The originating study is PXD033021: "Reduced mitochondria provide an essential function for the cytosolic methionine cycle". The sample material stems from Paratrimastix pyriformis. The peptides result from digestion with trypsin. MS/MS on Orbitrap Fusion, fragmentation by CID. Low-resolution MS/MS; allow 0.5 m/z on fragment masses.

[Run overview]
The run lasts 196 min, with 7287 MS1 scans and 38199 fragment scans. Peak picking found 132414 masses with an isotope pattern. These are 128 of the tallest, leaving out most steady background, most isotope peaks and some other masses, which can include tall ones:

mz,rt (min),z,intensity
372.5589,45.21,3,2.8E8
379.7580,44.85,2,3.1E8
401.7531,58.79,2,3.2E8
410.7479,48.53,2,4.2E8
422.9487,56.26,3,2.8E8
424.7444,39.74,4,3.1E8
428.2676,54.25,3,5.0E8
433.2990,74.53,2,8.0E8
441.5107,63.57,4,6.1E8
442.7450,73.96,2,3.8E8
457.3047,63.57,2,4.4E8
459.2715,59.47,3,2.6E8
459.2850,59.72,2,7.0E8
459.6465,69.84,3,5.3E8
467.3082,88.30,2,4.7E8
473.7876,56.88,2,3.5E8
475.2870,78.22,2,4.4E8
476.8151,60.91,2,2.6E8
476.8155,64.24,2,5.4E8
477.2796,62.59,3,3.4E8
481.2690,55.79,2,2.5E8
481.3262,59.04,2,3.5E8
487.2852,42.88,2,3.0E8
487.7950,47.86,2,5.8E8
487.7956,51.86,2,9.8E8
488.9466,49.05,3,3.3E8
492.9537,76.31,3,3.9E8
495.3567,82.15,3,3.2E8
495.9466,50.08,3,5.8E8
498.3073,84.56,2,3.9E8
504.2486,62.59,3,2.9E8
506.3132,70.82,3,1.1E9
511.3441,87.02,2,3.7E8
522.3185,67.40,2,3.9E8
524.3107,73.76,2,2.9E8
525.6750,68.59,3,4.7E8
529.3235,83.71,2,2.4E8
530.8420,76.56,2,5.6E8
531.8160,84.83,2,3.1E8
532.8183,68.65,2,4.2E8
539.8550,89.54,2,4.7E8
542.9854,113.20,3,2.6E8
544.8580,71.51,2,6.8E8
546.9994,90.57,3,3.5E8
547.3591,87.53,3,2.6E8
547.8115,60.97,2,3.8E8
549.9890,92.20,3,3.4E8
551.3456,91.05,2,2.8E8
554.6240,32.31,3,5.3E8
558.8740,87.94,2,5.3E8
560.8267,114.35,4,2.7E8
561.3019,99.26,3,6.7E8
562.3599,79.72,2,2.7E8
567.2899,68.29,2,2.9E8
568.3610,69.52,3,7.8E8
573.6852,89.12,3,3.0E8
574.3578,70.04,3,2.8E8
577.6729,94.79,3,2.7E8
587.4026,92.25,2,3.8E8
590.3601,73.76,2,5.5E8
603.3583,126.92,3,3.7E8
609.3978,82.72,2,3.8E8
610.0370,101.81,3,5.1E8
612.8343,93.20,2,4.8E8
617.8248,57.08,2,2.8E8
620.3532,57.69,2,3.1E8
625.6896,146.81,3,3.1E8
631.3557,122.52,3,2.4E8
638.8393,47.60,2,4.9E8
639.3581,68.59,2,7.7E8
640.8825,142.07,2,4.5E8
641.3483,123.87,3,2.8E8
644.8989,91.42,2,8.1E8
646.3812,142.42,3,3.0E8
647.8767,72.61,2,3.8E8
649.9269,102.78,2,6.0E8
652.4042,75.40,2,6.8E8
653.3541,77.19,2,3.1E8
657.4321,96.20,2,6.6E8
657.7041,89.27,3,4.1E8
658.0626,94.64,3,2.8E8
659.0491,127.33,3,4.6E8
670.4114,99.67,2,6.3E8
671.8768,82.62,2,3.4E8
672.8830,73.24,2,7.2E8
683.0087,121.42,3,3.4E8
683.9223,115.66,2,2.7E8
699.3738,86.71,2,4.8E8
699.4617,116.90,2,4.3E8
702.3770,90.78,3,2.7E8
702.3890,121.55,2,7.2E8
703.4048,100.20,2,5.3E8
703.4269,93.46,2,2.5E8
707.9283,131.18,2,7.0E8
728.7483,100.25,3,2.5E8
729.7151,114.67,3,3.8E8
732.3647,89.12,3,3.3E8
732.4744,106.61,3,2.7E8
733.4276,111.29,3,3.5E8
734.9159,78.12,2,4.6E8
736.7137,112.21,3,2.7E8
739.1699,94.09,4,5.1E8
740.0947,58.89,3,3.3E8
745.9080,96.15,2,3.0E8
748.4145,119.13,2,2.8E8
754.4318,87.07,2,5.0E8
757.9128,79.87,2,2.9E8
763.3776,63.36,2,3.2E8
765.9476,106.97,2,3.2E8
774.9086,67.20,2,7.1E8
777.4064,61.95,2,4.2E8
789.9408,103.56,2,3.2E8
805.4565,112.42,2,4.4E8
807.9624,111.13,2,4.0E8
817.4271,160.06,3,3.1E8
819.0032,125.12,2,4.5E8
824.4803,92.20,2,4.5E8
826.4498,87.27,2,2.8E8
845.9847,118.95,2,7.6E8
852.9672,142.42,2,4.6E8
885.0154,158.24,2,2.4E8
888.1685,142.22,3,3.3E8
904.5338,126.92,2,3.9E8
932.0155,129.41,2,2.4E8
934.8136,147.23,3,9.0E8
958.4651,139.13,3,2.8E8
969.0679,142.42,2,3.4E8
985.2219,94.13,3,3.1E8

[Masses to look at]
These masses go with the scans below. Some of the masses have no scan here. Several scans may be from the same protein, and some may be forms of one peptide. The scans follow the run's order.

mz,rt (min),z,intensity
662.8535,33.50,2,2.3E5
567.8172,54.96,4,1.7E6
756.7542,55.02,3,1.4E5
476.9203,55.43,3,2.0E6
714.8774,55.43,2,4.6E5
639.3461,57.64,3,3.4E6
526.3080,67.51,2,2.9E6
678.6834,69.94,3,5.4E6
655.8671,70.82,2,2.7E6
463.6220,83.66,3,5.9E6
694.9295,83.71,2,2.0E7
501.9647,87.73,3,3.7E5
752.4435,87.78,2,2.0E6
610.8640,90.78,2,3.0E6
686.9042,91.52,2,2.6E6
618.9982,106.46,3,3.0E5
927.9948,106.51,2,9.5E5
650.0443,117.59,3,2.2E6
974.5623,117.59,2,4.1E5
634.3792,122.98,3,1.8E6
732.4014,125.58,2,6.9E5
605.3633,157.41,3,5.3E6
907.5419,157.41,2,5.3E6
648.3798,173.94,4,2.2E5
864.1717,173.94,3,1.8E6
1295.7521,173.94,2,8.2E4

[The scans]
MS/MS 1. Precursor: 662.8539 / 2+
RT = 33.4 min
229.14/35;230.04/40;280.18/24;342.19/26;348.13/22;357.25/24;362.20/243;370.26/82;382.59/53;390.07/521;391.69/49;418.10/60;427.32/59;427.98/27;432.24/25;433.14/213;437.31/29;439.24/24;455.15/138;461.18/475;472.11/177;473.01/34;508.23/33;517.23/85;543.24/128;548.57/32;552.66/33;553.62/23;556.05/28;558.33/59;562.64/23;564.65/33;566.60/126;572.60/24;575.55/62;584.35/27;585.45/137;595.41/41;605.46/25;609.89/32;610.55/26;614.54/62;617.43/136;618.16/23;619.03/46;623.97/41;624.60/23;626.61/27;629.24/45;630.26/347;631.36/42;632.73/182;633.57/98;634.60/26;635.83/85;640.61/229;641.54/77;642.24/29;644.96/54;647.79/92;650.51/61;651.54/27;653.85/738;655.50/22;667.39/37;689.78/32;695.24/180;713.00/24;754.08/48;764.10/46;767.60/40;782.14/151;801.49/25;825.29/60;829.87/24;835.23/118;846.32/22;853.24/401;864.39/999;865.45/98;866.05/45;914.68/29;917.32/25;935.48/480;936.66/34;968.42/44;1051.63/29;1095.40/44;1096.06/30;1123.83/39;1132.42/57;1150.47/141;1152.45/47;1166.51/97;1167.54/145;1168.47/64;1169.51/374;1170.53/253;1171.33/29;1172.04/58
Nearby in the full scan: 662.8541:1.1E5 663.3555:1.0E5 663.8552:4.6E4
Assigned peaks: 472.11 y4 | 543.24 y5 | 630.26 y6 | 864.39 y8 | 935.48 y9 | 390.07 b1 | 461.18 b2 | 558.33 b3 | 695.24 b4 | 782.14 b5 | 853.24 b6 | 1150.47 b9 | 455.15 y4-17 | 846.32 y8-18 | 835.23 b6-18 | 1132.42 b9-18 | 362.20 a1 | 433.14 a2 | 825.29 a6 | 653.85 precursor-18(2+) | 473.01 y4 13C | 631.36 y6 13C | 865.45 y8 13C | 936.66 y9 13C
First choice: [+229.1629]-C[+57.0215]APHSAPTVR
Assignment confidence: very high, 99%
Could also be: -
Source protein: HECT E3 ubiquitin ligase (PAPYR_11101, A0ABQ8U8Q8)

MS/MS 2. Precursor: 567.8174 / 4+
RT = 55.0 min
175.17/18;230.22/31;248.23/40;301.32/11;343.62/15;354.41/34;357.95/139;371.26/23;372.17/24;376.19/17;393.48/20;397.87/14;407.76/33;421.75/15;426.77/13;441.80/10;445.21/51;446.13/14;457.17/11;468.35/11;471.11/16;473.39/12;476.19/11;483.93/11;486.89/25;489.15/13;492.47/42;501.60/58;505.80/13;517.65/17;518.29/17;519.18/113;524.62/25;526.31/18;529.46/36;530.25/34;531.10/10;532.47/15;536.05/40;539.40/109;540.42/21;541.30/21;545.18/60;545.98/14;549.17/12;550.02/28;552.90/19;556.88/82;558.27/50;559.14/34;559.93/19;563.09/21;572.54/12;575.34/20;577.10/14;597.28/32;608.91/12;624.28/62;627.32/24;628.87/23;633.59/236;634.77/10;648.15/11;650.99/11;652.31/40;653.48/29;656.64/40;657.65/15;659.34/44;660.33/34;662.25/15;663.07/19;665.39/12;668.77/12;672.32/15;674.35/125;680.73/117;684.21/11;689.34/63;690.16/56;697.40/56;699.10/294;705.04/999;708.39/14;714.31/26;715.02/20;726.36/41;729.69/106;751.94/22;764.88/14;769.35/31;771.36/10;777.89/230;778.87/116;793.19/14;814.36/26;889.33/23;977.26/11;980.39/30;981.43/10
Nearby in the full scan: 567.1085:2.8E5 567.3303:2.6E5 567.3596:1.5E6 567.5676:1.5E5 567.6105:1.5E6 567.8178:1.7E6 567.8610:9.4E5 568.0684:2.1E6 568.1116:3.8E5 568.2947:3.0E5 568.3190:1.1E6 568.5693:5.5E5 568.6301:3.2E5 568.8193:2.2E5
Assigned peaks: 371.26 y3 | 652.31 y9(2+) | 680.73 y10(2+) | 729.69 y11(2+) | 777.89 y12(2+) | 519.18 y12(3+) | 445.21 b3 | 558.27 b4 | 714.31 b5 | 633.59 b14(3+) | 699.10 b16(3+) | 697.40 b5-17 | 357.95 b5(2+) or b2 | 446.13 b3 13C
First choice: [+229.1629]-AGSIRPPGC[+57.0215]PTC[+57.0215]GK[+229.1629]PVR
Assignment confidence: very high, 98%
Could also be: -
Source protein: HECT E3 ubiquitin ligase (PAPYR_11101, A0ABQ8U8Q8)

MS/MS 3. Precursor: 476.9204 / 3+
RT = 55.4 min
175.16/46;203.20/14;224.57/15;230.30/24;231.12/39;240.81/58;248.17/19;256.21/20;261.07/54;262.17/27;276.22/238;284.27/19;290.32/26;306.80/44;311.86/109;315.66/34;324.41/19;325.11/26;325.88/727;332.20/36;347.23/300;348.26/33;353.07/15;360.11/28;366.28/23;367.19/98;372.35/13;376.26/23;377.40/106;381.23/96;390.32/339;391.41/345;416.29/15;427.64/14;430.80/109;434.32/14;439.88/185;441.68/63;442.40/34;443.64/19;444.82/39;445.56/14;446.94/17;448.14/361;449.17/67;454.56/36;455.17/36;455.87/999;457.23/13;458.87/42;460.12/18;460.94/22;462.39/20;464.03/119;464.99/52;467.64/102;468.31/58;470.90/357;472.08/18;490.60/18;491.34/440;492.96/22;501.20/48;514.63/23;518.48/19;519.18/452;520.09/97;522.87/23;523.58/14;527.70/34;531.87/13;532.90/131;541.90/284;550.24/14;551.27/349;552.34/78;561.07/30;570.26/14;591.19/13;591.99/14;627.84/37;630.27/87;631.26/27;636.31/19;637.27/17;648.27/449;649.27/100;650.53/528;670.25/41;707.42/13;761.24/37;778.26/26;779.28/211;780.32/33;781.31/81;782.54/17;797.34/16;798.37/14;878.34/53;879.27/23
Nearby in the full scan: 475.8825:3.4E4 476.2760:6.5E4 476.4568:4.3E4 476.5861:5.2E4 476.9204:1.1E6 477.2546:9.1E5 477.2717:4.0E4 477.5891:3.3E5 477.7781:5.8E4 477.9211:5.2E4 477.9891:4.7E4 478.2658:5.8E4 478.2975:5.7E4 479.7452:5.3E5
Assigned peaks: 175.16 y1 | 347.23 y3 | 448.14 y4 | 519.18 y5 | 648.27 y6 | 779.28 y7 | 390.32 y7(2+) | 878.34 y8 | 439.88 y8(2+) | 367.19 b1 | 551.27 b3 | 276.22 b3(2+) | 650.53 b4 | 325.88 b4(2+) | 781.31 b5 | 391.41 b5(2+) | 455.87 b6(2+) | 491.34 b7(2+) | 541.90 b8(2+) | 627.84 b10(2+) | 501.20 y5-18 | 630.27 y6-18 | 381.23 y7-18(2+) | 430.80 y8-18(2+) | 532.90 b8-18(2+) | 470.90 precursor-18(3+) | 449.17 y4 13C | 520.09 y5 13C | 552.34 b3 13C | 649.27 y6 13C | 780.32 y7 13C | 879.27 y8 13C
First choice: [+229.1629]-HLAVMEATGDR
Assignment confidence: very high, 99%
Could also be: -
Source protein: CATSPERD/E C-terminal domain-containing protein (PAPYR_2962, A0ABQ8UTP0)

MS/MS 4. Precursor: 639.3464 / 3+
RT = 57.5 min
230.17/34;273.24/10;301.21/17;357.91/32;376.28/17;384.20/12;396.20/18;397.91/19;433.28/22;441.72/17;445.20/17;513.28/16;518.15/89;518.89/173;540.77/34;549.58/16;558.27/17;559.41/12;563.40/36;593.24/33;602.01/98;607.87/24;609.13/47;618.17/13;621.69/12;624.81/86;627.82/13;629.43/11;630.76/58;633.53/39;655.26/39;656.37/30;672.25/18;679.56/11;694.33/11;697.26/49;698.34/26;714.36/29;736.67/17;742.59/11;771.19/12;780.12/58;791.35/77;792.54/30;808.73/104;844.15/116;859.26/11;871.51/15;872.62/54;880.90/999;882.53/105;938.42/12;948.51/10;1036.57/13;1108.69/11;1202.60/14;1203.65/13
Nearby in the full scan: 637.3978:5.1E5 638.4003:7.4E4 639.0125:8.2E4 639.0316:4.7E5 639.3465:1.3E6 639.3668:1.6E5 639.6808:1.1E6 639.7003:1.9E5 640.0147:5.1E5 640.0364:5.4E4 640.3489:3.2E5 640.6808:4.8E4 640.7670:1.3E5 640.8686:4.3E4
Assigned peaks: 433.28 y2 | 593.24 y3 | 791.35 y5 | 602.01 y9(2+) | 780.12 y12(2+) | 808.73 y13(2+) | 714.36 b5 | 563.40 b9(2+) | 697.26 b5-17 | 633.53 precursor-18(3+) | 698.34 b5-17 13C | 792.54 y5 13C
First choice: [+229.1629]-AGSIRPPGC[+57.0215]PTC[+57.0215]GK[+229.1629]
Assignment confidence: very high, 99%
Could also be: -
Source protein: HECT E3 ubiquitin ligase (PAPYR_11101, A0ABQ8U8Q8)

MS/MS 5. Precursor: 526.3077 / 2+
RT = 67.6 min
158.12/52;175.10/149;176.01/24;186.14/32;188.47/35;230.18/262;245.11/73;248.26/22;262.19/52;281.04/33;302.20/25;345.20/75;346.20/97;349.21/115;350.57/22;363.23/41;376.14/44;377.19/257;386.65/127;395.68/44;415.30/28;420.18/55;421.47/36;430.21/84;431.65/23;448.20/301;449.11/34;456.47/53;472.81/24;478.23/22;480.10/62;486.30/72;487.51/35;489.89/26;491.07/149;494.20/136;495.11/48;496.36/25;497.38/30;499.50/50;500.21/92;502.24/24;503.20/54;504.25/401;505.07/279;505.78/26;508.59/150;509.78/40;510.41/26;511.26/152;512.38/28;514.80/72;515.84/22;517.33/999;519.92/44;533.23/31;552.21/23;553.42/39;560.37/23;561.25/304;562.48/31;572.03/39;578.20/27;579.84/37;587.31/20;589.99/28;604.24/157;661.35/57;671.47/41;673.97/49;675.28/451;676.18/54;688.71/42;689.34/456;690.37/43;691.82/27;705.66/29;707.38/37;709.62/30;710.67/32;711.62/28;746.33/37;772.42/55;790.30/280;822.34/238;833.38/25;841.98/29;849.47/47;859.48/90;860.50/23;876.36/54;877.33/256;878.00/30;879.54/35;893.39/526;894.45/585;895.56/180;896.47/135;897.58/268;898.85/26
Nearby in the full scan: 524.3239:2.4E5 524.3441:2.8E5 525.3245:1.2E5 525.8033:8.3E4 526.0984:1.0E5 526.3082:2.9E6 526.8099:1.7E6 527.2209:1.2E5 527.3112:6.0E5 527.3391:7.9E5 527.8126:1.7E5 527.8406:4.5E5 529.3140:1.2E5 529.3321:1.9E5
Assigned peaks: 175.10 y1 | 491.07 y4 | 604.24 y5 | 675.28 y6 | 377.19 b1 | 448.20 b2 | 561.25 b3 | 689.34 b4 | 790.30 b5 | 877.33 b6 | 587.31 y5-17 | 430.21 b2-18 | 772.42 b5-18 | 859.48 b6-18 | 349.21 a1 | 420.18 a2 | 533.23 a3 | 517.33 precursor-18(2+) | 449.11 b2 13C | 676.18 y6 13C | 690.37 b4 13C | 860.50 b6-18 13C
First choice: [+229.1629]-FALQTSR
Assignment confidence: high, 95%
Could also be: -
Source protein: CATSPERD/E C-terminal domain-containing protein (PAPYR_2962, A0ABQ8UTP0)

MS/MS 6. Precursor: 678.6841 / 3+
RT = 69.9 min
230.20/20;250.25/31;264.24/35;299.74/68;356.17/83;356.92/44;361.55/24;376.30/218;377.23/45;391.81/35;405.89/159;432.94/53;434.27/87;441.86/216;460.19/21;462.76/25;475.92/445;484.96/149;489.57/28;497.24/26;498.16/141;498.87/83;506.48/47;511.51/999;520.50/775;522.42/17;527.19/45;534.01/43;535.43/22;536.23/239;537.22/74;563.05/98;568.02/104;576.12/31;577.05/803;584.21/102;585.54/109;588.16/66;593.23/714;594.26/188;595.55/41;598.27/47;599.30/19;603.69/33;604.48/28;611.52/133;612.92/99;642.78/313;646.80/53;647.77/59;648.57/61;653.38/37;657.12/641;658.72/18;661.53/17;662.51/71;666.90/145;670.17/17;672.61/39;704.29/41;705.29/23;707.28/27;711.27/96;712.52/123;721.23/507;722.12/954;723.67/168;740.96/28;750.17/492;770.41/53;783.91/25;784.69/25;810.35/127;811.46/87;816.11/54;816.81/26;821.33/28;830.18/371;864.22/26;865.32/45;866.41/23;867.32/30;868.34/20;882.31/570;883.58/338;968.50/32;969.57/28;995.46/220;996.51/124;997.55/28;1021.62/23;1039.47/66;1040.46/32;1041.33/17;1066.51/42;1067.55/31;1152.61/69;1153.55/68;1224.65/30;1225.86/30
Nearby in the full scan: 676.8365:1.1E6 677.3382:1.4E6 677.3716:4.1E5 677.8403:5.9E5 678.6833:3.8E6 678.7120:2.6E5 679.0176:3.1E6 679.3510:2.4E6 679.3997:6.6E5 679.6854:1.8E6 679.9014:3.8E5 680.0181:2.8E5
Assigned peaks: 376.30 y1 | 536.23 y2 | 593.23 y3 | 722.12 y4 | 882.31 y5 | 441.86 y5(2+) | 995.46 y6 | 498.16 y6(2+) | 1066.51 y7 | 584.21 y8(2+) | 1224.65 y9 | 612.92 y9(2+) | 527.19 b2 | 598.27 b3 | 711.27 b4 | 356.17 b4(2+) | 810.35 b5 | 405.89 b5(2+) | 867.32 b6 | 434.27 b6(2+) | 968.50 b7 | 484.96 b7(2+) | 1039.47 b8 | 520.50 b8(2+) | 1152.61 b9 | 577.05 b9(2+) | 657.12 b10(2+) | 721.23 b11(2+) | 750.17 b12(2+) | 830.18 b13(2+) | 704.29 y4-18 | 865.32 y5-17 | 475.92 b7-18(2+) | 568.02 b9-18(2+) | 712.52 b11-18(2+) | 377.23 y1 13C | 537.22 y2 13C | 594.26 y3 13C | 599.30 b3 13C | 866.41 y5-17 13C | 868.34 b6 13C | 996.51 y6 13C | 1040.46 b8 13C | 1067.55 y7 13C
First choice: [+229.1629]-C[+57.0215]HALVGTALC[+57.0215]EGC[+57.0215]K[+229.1629]
Assignment confidence: very high, 99%
Could also be: -
Source protein: HECT E3 ubiquitin ligase (PAPYR_11101, A0ABQ8U8Q8)

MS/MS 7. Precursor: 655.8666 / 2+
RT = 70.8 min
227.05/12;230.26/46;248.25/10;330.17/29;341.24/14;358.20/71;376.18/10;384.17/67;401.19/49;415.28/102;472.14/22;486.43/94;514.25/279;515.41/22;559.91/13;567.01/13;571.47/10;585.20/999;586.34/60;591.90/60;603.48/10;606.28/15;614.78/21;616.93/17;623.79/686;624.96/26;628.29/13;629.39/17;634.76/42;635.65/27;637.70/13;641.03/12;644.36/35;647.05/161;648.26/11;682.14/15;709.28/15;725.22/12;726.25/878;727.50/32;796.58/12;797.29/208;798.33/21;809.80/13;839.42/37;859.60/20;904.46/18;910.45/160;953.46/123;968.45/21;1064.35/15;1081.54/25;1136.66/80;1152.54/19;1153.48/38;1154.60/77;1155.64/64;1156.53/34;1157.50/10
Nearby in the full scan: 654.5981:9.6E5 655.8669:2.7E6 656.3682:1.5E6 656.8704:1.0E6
Assigned peaks: 401.19 y3 | 472.14 y4 | 585.20 y5 | 797.29 y7 | 953.46 y9 | 358.20 b1 | 415.28 b2 | 514.25 b3 | 726.25 b5 | 839.42 b6 | 910.45 b7 | 1136.66 b9 | 384.17 y3-17 | 330.17 a1 | 486.43 a3 | 647.05 precursor-18(2+) | 515.41 b3 13C | 586.34 y5 13C | 798.33 y7 13C
First choice: [+229.1629]-QGVPDLAPER
Assignment confidence: very high, 99%
Could also be: -
Source protein: Uncharacterized protein (PAPYR_4395, A0ABQ8UMX7)

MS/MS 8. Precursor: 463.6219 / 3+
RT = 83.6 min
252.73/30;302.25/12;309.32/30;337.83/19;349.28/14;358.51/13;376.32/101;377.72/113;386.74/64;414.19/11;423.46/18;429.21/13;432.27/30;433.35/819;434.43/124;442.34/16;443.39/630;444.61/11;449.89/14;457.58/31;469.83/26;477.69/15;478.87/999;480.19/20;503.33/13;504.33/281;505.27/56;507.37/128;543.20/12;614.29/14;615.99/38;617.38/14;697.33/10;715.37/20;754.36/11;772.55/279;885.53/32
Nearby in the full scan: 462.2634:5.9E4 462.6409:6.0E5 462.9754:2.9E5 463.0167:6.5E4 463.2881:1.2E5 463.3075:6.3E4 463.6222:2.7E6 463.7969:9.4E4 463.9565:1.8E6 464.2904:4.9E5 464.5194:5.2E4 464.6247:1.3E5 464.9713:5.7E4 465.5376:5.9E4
Assigned peaks: 376.32 y1 | 433.35 y2 | 504.33 y3 | 252.73 y3(2+) | 309.32 y4(2+) | 715.37 b5 | 772.55 b6 | 386.74 b6(2+) | 885.53 b7 | 443.39 b7(2+) | 478.87 b8(2+) | 507.37 b9(2+) | 377.72 b6-18(2+) | 469.83 b8-18(2+) | 434.43 y2 13C | 505.27 y3 13C
First choice: [+229.1629]-ALEATGLAGK[+229.1629]
Assignment confidence: very high, 99%
Could also be: -
Source protein: HECT E3 ubiquitin ligase (PAPYR_11101, A0ABQ8U8Q8)

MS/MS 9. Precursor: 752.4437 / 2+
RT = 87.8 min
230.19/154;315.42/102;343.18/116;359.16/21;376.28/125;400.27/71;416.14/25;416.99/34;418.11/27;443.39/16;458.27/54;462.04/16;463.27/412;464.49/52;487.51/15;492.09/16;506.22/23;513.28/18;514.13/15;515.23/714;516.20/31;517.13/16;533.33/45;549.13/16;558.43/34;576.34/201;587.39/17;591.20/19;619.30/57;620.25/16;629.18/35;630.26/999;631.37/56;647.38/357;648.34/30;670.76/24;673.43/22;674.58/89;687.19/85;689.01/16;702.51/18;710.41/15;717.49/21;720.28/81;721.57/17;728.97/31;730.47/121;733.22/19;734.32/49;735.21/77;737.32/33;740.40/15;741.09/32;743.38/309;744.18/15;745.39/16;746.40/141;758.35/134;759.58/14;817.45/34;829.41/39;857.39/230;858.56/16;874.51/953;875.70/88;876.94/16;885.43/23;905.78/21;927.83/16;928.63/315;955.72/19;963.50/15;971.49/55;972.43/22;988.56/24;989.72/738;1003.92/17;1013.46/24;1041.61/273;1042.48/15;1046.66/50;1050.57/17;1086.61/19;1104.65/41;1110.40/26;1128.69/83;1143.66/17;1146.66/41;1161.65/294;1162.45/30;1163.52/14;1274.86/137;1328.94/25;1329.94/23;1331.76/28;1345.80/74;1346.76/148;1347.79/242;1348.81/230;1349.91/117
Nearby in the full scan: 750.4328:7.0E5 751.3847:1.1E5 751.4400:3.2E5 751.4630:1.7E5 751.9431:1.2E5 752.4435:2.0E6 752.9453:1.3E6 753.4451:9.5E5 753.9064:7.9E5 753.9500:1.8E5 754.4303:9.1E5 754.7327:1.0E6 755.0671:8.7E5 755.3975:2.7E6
Assigned peaks: 376.28 y1 | 463.27 y2 | 576.34 y3 | 647.38 y4 | 746.40 y5 | 817.45 y6 | 874.51 y7 | 989.72 y8 | 1104.65 y9 | 1161.65 y10 | 343.18 b1 | 400.27 b2 | 515.23 b3 | 630.26 b4 | 687.19 b5 | 758.35 b6 | 857.39 b7 | 928.63 b8 | 1041.61 b9 | 1128.69 b10 | 359.16 y1-17 | 558.43 y3-18 | 971.49 y8-18 | 829.41 a7 | 743.38 precursor-18(2+) | 516.20 b3 13C | 631.37 b4 13C | 648.34 y4 13C | 858.56 b7 13C | 875.70 y7 13C | 1042.48 b9 13C
First choice: [+229.1629]-IGDDGAVAISK[+229.1629]
Assignment confidence: very high, 99%
Could also be: -
Source protein: Uncharacterized protein (PAPYR_4395, A0ABQ8UMX7)

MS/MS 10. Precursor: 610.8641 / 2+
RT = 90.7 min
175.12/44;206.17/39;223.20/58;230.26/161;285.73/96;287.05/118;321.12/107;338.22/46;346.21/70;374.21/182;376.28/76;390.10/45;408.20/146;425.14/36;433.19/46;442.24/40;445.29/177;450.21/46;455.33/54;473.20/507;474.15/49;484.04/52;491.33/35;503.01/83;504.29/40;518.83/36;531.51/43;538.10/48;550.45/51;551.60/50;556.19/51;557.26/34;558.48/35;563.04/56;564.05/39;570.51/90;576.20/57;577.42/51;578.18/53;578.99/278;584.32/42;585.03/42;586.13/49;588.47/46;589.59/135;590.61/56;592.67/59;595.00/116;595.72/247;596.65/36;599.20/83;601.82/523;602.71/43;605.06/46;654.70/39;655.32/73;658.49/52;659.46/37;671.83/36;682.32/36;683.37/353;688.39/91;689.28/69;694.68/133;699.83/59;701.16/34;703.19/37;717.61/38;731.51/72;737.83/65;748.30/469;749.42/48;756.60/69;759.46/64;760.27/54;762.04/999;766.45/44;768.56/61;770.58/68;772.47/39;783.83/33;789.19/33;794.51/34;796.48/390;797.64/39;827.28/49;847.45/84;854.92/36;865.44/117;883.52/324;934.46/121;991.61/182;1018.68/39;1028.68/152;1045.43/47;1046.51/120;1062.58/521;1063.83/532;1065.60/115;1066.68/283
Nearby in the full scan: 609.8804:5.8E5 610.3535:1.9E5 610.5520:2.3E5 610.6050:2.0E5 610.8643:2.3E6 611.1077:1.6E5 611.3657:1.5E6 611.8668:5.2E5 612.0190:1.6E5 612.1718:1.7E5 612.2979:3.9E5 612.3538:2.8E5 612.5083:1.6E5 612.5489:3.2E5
Assigned peaks: 175.12 y1 | 338.22 y2 | 425.14 y3 | 748.30 y6 | 847.45 y7 | 934.46 y8 | 287.05 b1 | 374.21 b2 | 473.20 b3 | 683.37 b5 | 796.48 b6 | 883.52 b7 | 1046.51 b8 | 321.12 y2-17 | 408.20 y3-17 | 865.44 b7-18 | 346.21 a2 | 445.29 a3 | 601.82 precursor-18(2+) | 474.15 b3 13C | 749.42 y6 13C | 797.64 b6 13C
First choice: [+229.1629]-GSVPLLSYR
Assignment confidence: very high, 99%
Could also be: -
Source protein: CATSPERD/E C-terminal domain-containing protein (PAPYR_2962, A0ABQ8UTP0)

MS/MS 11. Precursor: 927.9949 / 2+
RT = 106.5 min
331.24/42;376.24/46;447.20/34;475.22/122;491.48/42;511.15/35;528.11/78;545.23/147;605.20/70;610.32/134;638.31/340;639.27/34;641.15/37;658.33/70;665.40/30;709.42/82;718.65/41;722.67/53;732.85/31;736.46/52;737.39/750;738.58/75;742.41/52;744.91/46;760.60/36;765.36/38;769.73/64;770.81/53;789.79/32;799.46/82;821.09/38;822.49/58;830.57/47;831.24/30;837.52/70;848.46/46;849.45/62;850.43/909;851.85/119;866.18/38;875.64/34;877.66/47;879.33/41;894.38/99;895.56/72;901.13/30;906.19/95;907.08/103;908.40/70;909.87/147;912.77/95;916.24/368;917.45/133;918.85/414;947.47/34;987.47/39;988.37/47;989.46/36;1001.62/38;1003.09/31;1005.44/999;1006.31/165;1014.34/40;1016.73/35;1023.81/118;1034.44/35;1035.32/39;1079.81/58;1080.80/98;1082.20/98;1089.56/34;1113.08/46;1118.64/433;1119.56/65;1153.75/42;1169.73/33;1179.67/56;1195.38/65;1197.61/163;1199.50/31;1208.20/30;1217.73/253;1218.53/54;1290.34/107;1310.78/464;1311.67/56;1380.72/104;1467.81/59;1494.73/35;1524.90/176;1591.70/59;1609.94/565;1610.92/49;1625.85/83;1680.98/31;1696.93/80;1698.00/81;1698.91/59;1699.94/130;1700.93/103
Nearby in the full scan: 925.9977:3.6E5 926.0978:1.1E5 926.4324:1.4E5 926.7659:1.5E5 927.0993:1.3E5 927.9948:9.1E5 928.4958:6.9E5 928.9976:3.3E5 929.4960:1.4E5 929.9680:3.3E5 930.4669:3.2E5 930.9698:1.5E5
Assigned peaks: 545.23 y5 | 658.33 y6 | 908.40 y8 | 1005.44 y9 | 1118.64 y10 | 1217.73 y11 | 1380.72 y12 | 1467.81 y13 | 1524.90 y14 | 331.24 b1 | 475.22 b3 | 638.31 b4 | 737.39 b5 | 850.43 b6 | 947.47 b7 | 1034.44 b8 | 1197.61 b9 | 1310.78 b10 | 1494.73 b12 | 1609.94 b13 | 1680.98 b14 | 987.47 y9-18 | 988.37 y9-17 | 1179.67 b9-18 | 447.20 a3 | 610.32 a4 | 709.42 a5 | 822.49 a6 | 918.85 precursor-18(2+) | 639.27 b4 13C | 738.58 b5 13C | 989.46 y9-17 13C | 1006.31 y9 13C | 1119.56 y10 13C | 1218.53 y11 13C | 1311.67 b10 13C | 1610.92 b13 13C
First choice: [+229.1629]-TGSYVLPSYLPSDAR
Assignment confidence: very high, 99%
Could also be: -
Source protein: non-specific serine/threonine protein kinase (PAPYR_9406, A0ABQ8UE45)

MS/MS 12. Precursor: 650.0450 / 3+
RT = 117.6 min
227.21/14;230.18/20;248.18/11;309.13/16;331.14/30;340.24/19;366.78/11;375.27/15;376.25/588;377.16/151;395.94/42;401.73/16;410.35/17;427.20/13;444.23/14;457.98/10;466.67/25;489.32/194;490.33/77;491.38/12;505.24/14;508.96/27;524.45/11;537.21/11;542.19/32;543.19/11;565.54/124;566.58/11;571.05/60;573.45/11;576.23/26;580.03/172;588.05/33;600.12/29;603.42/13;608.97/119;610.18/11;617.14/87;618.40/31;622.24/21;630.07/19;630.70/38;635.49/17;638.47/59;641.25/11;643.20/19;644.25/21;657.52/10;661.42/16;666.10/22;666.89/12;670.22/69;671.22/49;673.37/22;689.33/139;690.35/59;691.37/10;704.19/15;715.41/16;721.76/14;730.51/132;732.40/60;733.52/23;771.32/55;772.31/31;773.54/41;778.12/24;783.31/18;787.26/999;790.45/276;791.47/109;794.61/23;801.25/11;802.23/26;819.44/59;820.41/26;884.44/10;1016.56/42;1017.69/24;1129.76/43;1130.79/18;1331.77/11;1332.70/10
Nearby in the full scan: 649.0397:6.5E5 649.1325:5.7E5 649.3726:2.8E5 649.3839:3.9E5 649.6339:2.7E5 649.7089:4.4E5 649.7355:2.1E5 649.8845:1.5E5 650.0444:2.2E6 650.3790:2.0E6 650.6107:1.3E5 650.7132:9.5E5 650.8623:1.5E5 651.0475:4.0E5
Assigned peaks: 376.25 y1 | 489.32 y2 | 732.40 y4 | 819.44 y5 | 466.67 y6(2+) | 580.03 y8(2+) | 576.23 b3 | 689.33 b4 | 790.45 b5 | 1016.56 b7 | 508.96 b7(2+) | 1129.76 b8 | 565.54 b8(2+) | 608.97 b9(2+) | 730.51 b11(2+) | 787.26 b12(2+) | 490.33 y2 13C | 690.35 b4 13C | 733.52 y4 13C | 791.47 b5 13C | 820.41 y5 13C | 1017.69 b7 13C | 1130.79 b8 13C
First choice: [+229.1629]-FQAITPELSDQIK[+229.1629]
Assignment confidence: very high, 99%
Could also be: -
Source protein: Uncharacterized protein (PAPYR_4395, A0ABQ8UMX7)

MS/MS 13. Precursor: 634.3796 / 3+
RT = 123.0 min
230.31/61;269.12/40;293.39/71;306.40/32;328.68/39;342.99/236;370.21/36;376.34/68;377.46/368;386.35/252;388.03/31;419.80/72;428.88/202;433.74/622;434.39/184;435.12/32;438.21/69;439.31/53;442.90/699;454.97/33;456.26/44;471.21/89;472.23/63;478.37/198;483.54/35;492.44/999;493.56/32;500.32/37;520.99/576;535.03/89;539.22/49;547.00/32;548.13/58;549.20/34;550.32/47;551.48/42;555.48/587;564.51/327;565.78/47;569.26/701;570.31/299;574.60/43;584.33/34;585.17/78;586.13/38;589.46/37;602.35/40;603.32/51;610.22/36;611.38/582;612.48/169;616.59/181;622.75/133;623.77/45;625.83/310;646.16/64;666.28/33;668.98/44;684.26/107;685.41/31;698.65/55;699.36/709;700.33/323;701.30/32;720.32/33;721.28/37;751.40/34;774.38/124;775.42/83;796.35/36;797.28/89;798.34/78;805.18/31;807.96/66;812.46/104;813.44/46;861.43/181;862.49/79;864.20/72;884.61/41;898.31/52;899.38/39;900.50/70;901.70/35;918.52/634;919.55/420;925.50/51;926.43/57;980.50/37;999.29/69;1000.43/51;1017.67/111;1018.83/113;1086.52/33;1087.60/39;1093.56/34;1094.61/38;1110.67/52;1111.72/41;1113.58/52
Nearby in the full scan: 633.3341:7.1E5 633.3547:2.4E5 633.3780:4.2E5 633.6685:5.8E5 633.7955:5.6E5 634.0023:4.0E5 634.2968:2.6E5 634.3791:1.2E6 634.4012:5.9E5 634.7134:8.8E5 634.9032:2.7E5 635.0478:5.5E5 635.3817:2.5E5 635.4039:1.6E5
Assigned peaks: 611.38 y5 | 774.38 y6 | 861.43 y7 | 918.52 y8 | 1017.67 y9 | 438.21 b2 | 585.17 b3 | 684.26 b4 | 342.99 b4(2+) | 386.35 b5(2+) | 884.61 b6 | 442.90 b6(2+) | 492.44 b7(2+) | 520.99 b8(2+) | 564.51 b9(2+) | 555.48 b9-18(2+) | 586.13 b3 13C | 612.48 y5 13C | 685.41 b4 13C | 862.49 y7 13C | 919.55 y8 13C
First choice: [+229.1629]-AHFVSLVGSYPILLR
Assignment confidence: very high, 99%
Could also be: -
Source protein: HECT E3 ubiquitin ligase (PAPYR_11101, A0ABQ8U8Q8)

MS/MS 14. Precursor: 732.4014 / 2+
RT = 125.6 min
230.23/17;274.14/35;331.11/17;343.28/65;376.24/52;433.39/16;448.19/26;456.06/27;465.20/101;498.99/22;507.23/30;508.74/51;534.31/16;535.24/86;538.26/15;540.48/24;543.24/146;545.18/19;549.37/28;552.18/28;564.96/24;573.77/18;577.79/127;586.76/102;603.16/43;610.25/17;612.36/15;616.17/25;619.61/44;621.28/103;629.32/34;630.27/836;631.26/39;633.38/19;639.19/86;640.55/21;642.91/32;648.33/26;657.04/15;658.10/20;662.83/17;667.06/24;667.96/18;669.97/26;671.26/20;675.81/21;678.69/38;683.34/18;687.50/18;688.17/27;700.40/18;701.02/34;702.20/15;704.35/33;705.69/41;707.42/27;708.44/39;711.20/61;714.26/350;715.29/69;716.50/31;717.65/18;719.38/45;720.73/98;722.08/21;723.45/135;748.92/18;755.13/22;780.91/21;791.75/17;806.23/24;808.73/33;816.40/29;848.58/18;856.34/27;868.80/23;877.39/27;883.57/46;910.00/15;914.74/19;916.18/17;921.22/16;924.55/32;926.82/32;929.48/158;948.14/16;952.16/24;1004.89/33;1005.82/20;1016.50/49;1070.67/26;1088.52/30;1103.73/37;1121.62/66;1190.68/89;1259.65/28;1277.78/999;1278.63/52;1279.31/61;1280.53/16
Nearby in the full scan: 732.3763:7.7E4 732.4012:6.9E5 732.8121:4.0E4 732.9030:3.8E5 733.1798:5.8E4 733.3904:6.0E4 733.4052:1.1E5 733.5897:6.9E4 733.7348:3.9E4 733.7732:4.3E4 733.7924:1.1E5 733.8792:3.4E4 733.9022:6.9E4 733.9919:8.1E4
Assigned peaks: 274.14 y3 | 448.19 y5 | 535.24 y6 | 648.33 y7 | 877.39 y9 | 1121.62 y11 | 343.28 b1 | 816.40 b5 | 929.48 b6 | 1016.50 b7 | 1103.73 b8 | 1190.68 b9 | 1277.78 b10 | 630.27 y7-18 | 1259.65 b10-18 | 723.45 precursor-18(2+) | 631.26 y7-18 13C | 1278.63 b10 13C
First choice: [+229.1629]-LPFQTISSSSPA
Assignment confidence: very high, 99%
Could also be: -
Source protein: HECT E3 ubiquitin ligase (PAPYR_11101, A0ABQ8U8Q8)

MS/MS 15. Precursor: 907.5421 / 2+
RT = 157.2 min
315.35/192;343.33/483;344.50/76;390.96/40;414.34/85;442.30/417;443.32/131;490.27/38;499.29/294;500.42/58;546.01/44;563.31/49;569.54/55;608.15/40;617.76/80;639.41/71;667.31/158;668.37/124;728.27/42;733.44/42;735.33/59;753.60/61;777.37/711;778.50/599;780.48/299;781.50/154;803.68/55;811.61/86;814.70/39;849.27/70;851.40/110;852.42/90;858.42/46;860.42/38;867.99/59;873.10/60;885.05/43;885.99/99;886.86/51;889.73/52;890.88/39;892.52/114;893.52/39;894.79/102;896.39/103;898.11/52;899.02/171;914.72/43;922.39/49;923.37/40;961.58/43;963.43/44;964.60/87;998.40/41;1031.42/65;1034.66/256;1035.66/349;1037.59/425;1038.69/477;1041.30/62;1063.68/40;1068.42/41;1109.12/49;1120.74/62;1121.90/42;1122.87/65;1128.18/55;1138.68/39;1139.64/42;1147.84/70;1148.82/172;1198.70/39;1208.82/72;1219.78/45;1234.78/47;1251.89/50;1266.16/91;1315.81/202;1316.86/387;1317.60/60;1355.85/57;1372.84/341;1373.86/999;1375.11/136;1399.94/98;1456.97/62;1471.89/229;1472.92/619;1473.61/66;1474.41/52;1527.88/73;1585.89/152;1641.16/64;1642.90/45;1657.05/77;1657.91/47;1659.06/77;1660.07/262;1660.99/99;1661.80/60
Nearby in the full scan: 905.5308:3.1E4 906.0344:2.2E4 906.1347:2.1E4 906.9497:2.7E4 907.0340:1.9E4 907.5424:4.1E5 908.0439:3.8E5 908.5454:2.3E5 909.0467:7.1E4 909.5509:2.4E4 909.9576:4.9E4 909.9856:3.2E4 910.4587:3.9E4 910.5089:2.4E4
Assigned peaks: 563.31 y5 | 777.37 y7 | 892.52 y8 | 963.43 y9 | 1034.66 y10 | 1315.81 y13 | 1372.84 y14 | 1471.89 y15 | 343.33 b1 | 442.30 b2 | 499.29 b3 | 667.31 b5 | 780.48 b6 | 851.40 b7 | 1037.59 b9 | 1138.68 b10 | 1251.89 b11 | 1120.74 b10-18 | 315.35 a1 | 414.34 a2 | 639.41 a5 | 443.32 b2 13C | 500.42 b3 13C | 781.50 b6 13C | 893.52 y8 13C | 1121.90 b10-18 13C
First choice: [+229.1629]-LVGPAIAADTLFGALR
Assignment confidence: very high, 99%
Could also be: -
Source protein: HECT E3 ubiquitin ligase (PAPYR_11101, A0ABQ8U8Q8)

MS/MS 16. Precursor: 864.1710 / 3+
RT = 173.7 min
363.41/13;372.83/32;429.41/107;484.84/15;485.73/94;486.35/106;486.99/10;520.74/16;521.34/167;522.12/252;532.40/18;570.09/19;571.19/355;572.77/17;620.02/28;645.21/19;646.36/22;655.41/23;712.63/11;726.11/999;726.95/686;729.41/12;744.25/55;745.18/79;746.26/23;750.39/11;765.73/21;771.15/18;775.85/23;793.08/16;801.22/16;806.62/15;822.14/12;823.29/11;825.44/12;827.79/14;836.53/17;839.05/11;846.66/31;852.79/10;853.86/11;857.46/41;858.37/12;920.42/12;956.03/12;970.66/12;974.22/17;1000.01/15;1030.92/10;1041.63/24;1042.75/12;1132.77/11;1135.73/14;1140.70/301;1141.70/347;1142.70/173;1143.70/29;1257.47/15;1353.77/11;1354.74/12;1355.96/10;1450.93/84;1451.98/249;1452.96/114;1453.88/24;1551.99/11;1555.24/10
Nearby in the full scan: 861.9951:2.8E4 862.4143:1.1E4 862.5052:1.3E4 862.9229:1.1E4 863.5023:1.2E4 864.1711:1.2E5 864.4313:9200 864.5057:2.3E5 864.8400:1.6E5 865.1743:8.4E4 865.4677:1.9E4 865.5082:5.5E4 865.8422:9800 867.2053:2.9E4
Assigned peaks: 1353.77 y13 | 1450.93 y14 | 726.11 y14(2+) | 775.85 y15(2+) | 372.83 b5(2+) | 857.46 b6 | 429.41 b6(2+) | 485.73 b7(2+) | 1041.63 b8 | 521.34 b8(2+) | 1140.70 b9 | 655.41 b4-18 | 858.37 b6 13C | 1042.75 b8 13C | 1354.74 y13 13C
First choice: [+229.1629]-DINTAIIAVPPPAAGPAFLPFLR
Assignment confidence: high, 90%
Could also be: -
Source protein: HECT E3 ubiquitin ligase (PAPYR_11101, A0ABQ8U8Q8)

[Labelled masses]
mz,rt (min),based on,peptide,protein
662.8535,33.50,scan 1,[+229.1629]-C[+57.0215]APHSAPTVR,HECT E3 ubiquitin ligase (A0ABQ8U8Q8)
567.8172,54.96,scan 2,[+229.1629]-AGSIRPPGC[+57.0215]PTC[+57.0215]GK[+229.1629]PVR,HECT E3 ubiquitin ligase (A0ABQ8U8Q8)
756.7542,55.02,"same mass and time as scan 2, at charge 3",[+229.1629]-AGSIRPPGC[+57.0215]PTC[+57.0215]GK[+229.1629]PVR,HECT E3 ubiquitin ligase (A0ABQ8U8Q8)
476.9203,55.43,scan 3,[+229.1629]-HLAVMEATGDR,CATSPERD/E C-terminal domain-containing protein (A0ABQ8UTP0)
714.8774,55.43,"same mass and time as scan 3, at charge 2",[+229.1629]-HLAVMEATGDR,CATSPERD/E C-terminal domain-containing protein (A0ABQ8UTP0)
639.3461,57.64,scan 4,[+229.1629]-AGSIRPPGC[+57.0215]PTC[+57.0215]GK[+229.1629],HECT E3 ubiquitin ligase (A0ABQ8U8Q8)
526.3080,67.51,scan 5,[+229.1629]-FALQTSR,CATSPERD/E C-terminal domain-containing protein (A0ABQ8UTP0)
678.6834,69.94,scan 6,[+229.1629]-C[+57.0215]HALVGTALC[+57.0215]EGC[+57.0215]K[+229.1629],HECT E3 ubiquitin ligase (A0ABQ8U8Q8)
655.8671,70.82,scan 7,[+229.1629]-QGVPDLAPER,Uncharacterized protein (A0ABQ8UMX7)
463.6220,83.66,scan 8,[+229.1629]-ALEATGLAGK[+229.1629],HECT E3 ubiquitin ligase (A0ABQ8U8Q8)
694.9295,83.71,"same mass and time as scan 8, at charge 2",[+229.1629]-ALEATGLAGK[+229.1629],HECT E3 ubiquitin ligase (A0ABQ8U8Q8)
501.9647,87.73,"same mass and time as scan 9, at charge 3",[+229.1629]-IGDDGAVAISK[+229.1629],Uncharacterized protein (A0ABQ8UMX7)
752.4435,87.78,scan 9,[+229.1629]-IGDDGAVAISK[+229.1629],Uncharacterized protein (A0ABQ8UMX7)
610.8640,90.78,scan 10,[+229.1629]-GSVPLLSYR,CATSPERD/E C-terminal domain-containing protein (A0ABQ8UTP0)
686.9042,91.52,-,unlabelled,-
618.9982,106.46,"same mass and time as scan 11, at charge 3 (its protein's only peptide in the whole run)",[+229.1629]-TGSYVLPSYLPSDAR,non-specific serine/threonine protein kinase (A0ABQ8UE45) (rests on one peptide)
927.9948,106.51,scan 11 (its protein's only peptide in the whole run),[+229.1629]-TGSYVLPSYLPSDAR,non-specific serine/threonine protein kinase (A0ABQ8UE45) (rests on one peptide)
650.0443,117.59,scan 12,[+229.1629]-FQAITPELSDQIK[+229.1629],Uncharacterized protein (A0ABQ8UMX7)
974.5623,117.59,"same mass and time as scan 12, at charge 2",[+229.1629]-FQAITPELSDQIK[+229.1629],Uncharacterized protein (A0ABQ8UMX7)
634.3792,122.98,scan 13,[+229.1629]-AHFVSLVGSYPILLR,HECT E3 ubiquitin ligase (A0ABQ8U8Q8)
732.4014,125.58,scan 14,[+229.1629]-LPFQTISSSSPA,HECT E3 ubiquitin ligase (A0ABQ8U8Q8)
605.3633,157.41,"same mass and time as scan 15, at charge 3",[+229.1629]-LVGPAIAADTLFGALR,HECT E3 ubiquitin ligase (A0ABQ8U8Q8)
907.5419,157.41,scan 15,[+229.1629]-LVGPAIAADTLFGALR,HECT E3 ubiquitin ligase (A0ABQ8U8Q8)
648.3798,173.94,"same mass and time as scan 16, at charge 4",[+229.1629]-DINTAIIAVPPPAAGPAFLPFLR,HECT E3 ubiquitin ligase (A0ABQ8U8Q8)
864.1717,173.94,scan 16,[+229.1629]-DINTAIIAVPPPAAGPAFLPFLR,HECT E3 ubiquitin ligase (A0ABQ8U8Q8)
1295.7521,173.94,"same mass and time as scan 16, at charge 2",[+229.1629]-DINTAIIAVPPPAAGPAFLPFLR,HECT E3 ubiquitin ligase (A0ABQ8U8Q8)

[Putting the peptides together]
- Scans 1, 2, 4, 6, 8, 13, 14, 15 and 16: 9 peptides of HECT E3 ubiquitin ligase (PAPYR_11101, A0ABQ8U8Q8). These scans cover residues 335-349, 526-541, 579-588, 955-964, 1238-1268 and 1302-1336 of its 3582 residues.
- Scans 3, 5 and 10: 3 peptides of CATSPERD/E C-terminal domain-containing protein (PAPYR_2962, A0ABQ8UTP0). These scans cover residues 413-421, 811-821 and 938-944 of its 1063 residues.
- Scans 7, 9 and 12: 3 peptides of Uncharacterized protein (PAPYR_4395, A0ABQ8UMX7). These scans cover residues 79-89 and 276-298 of its 318 residues.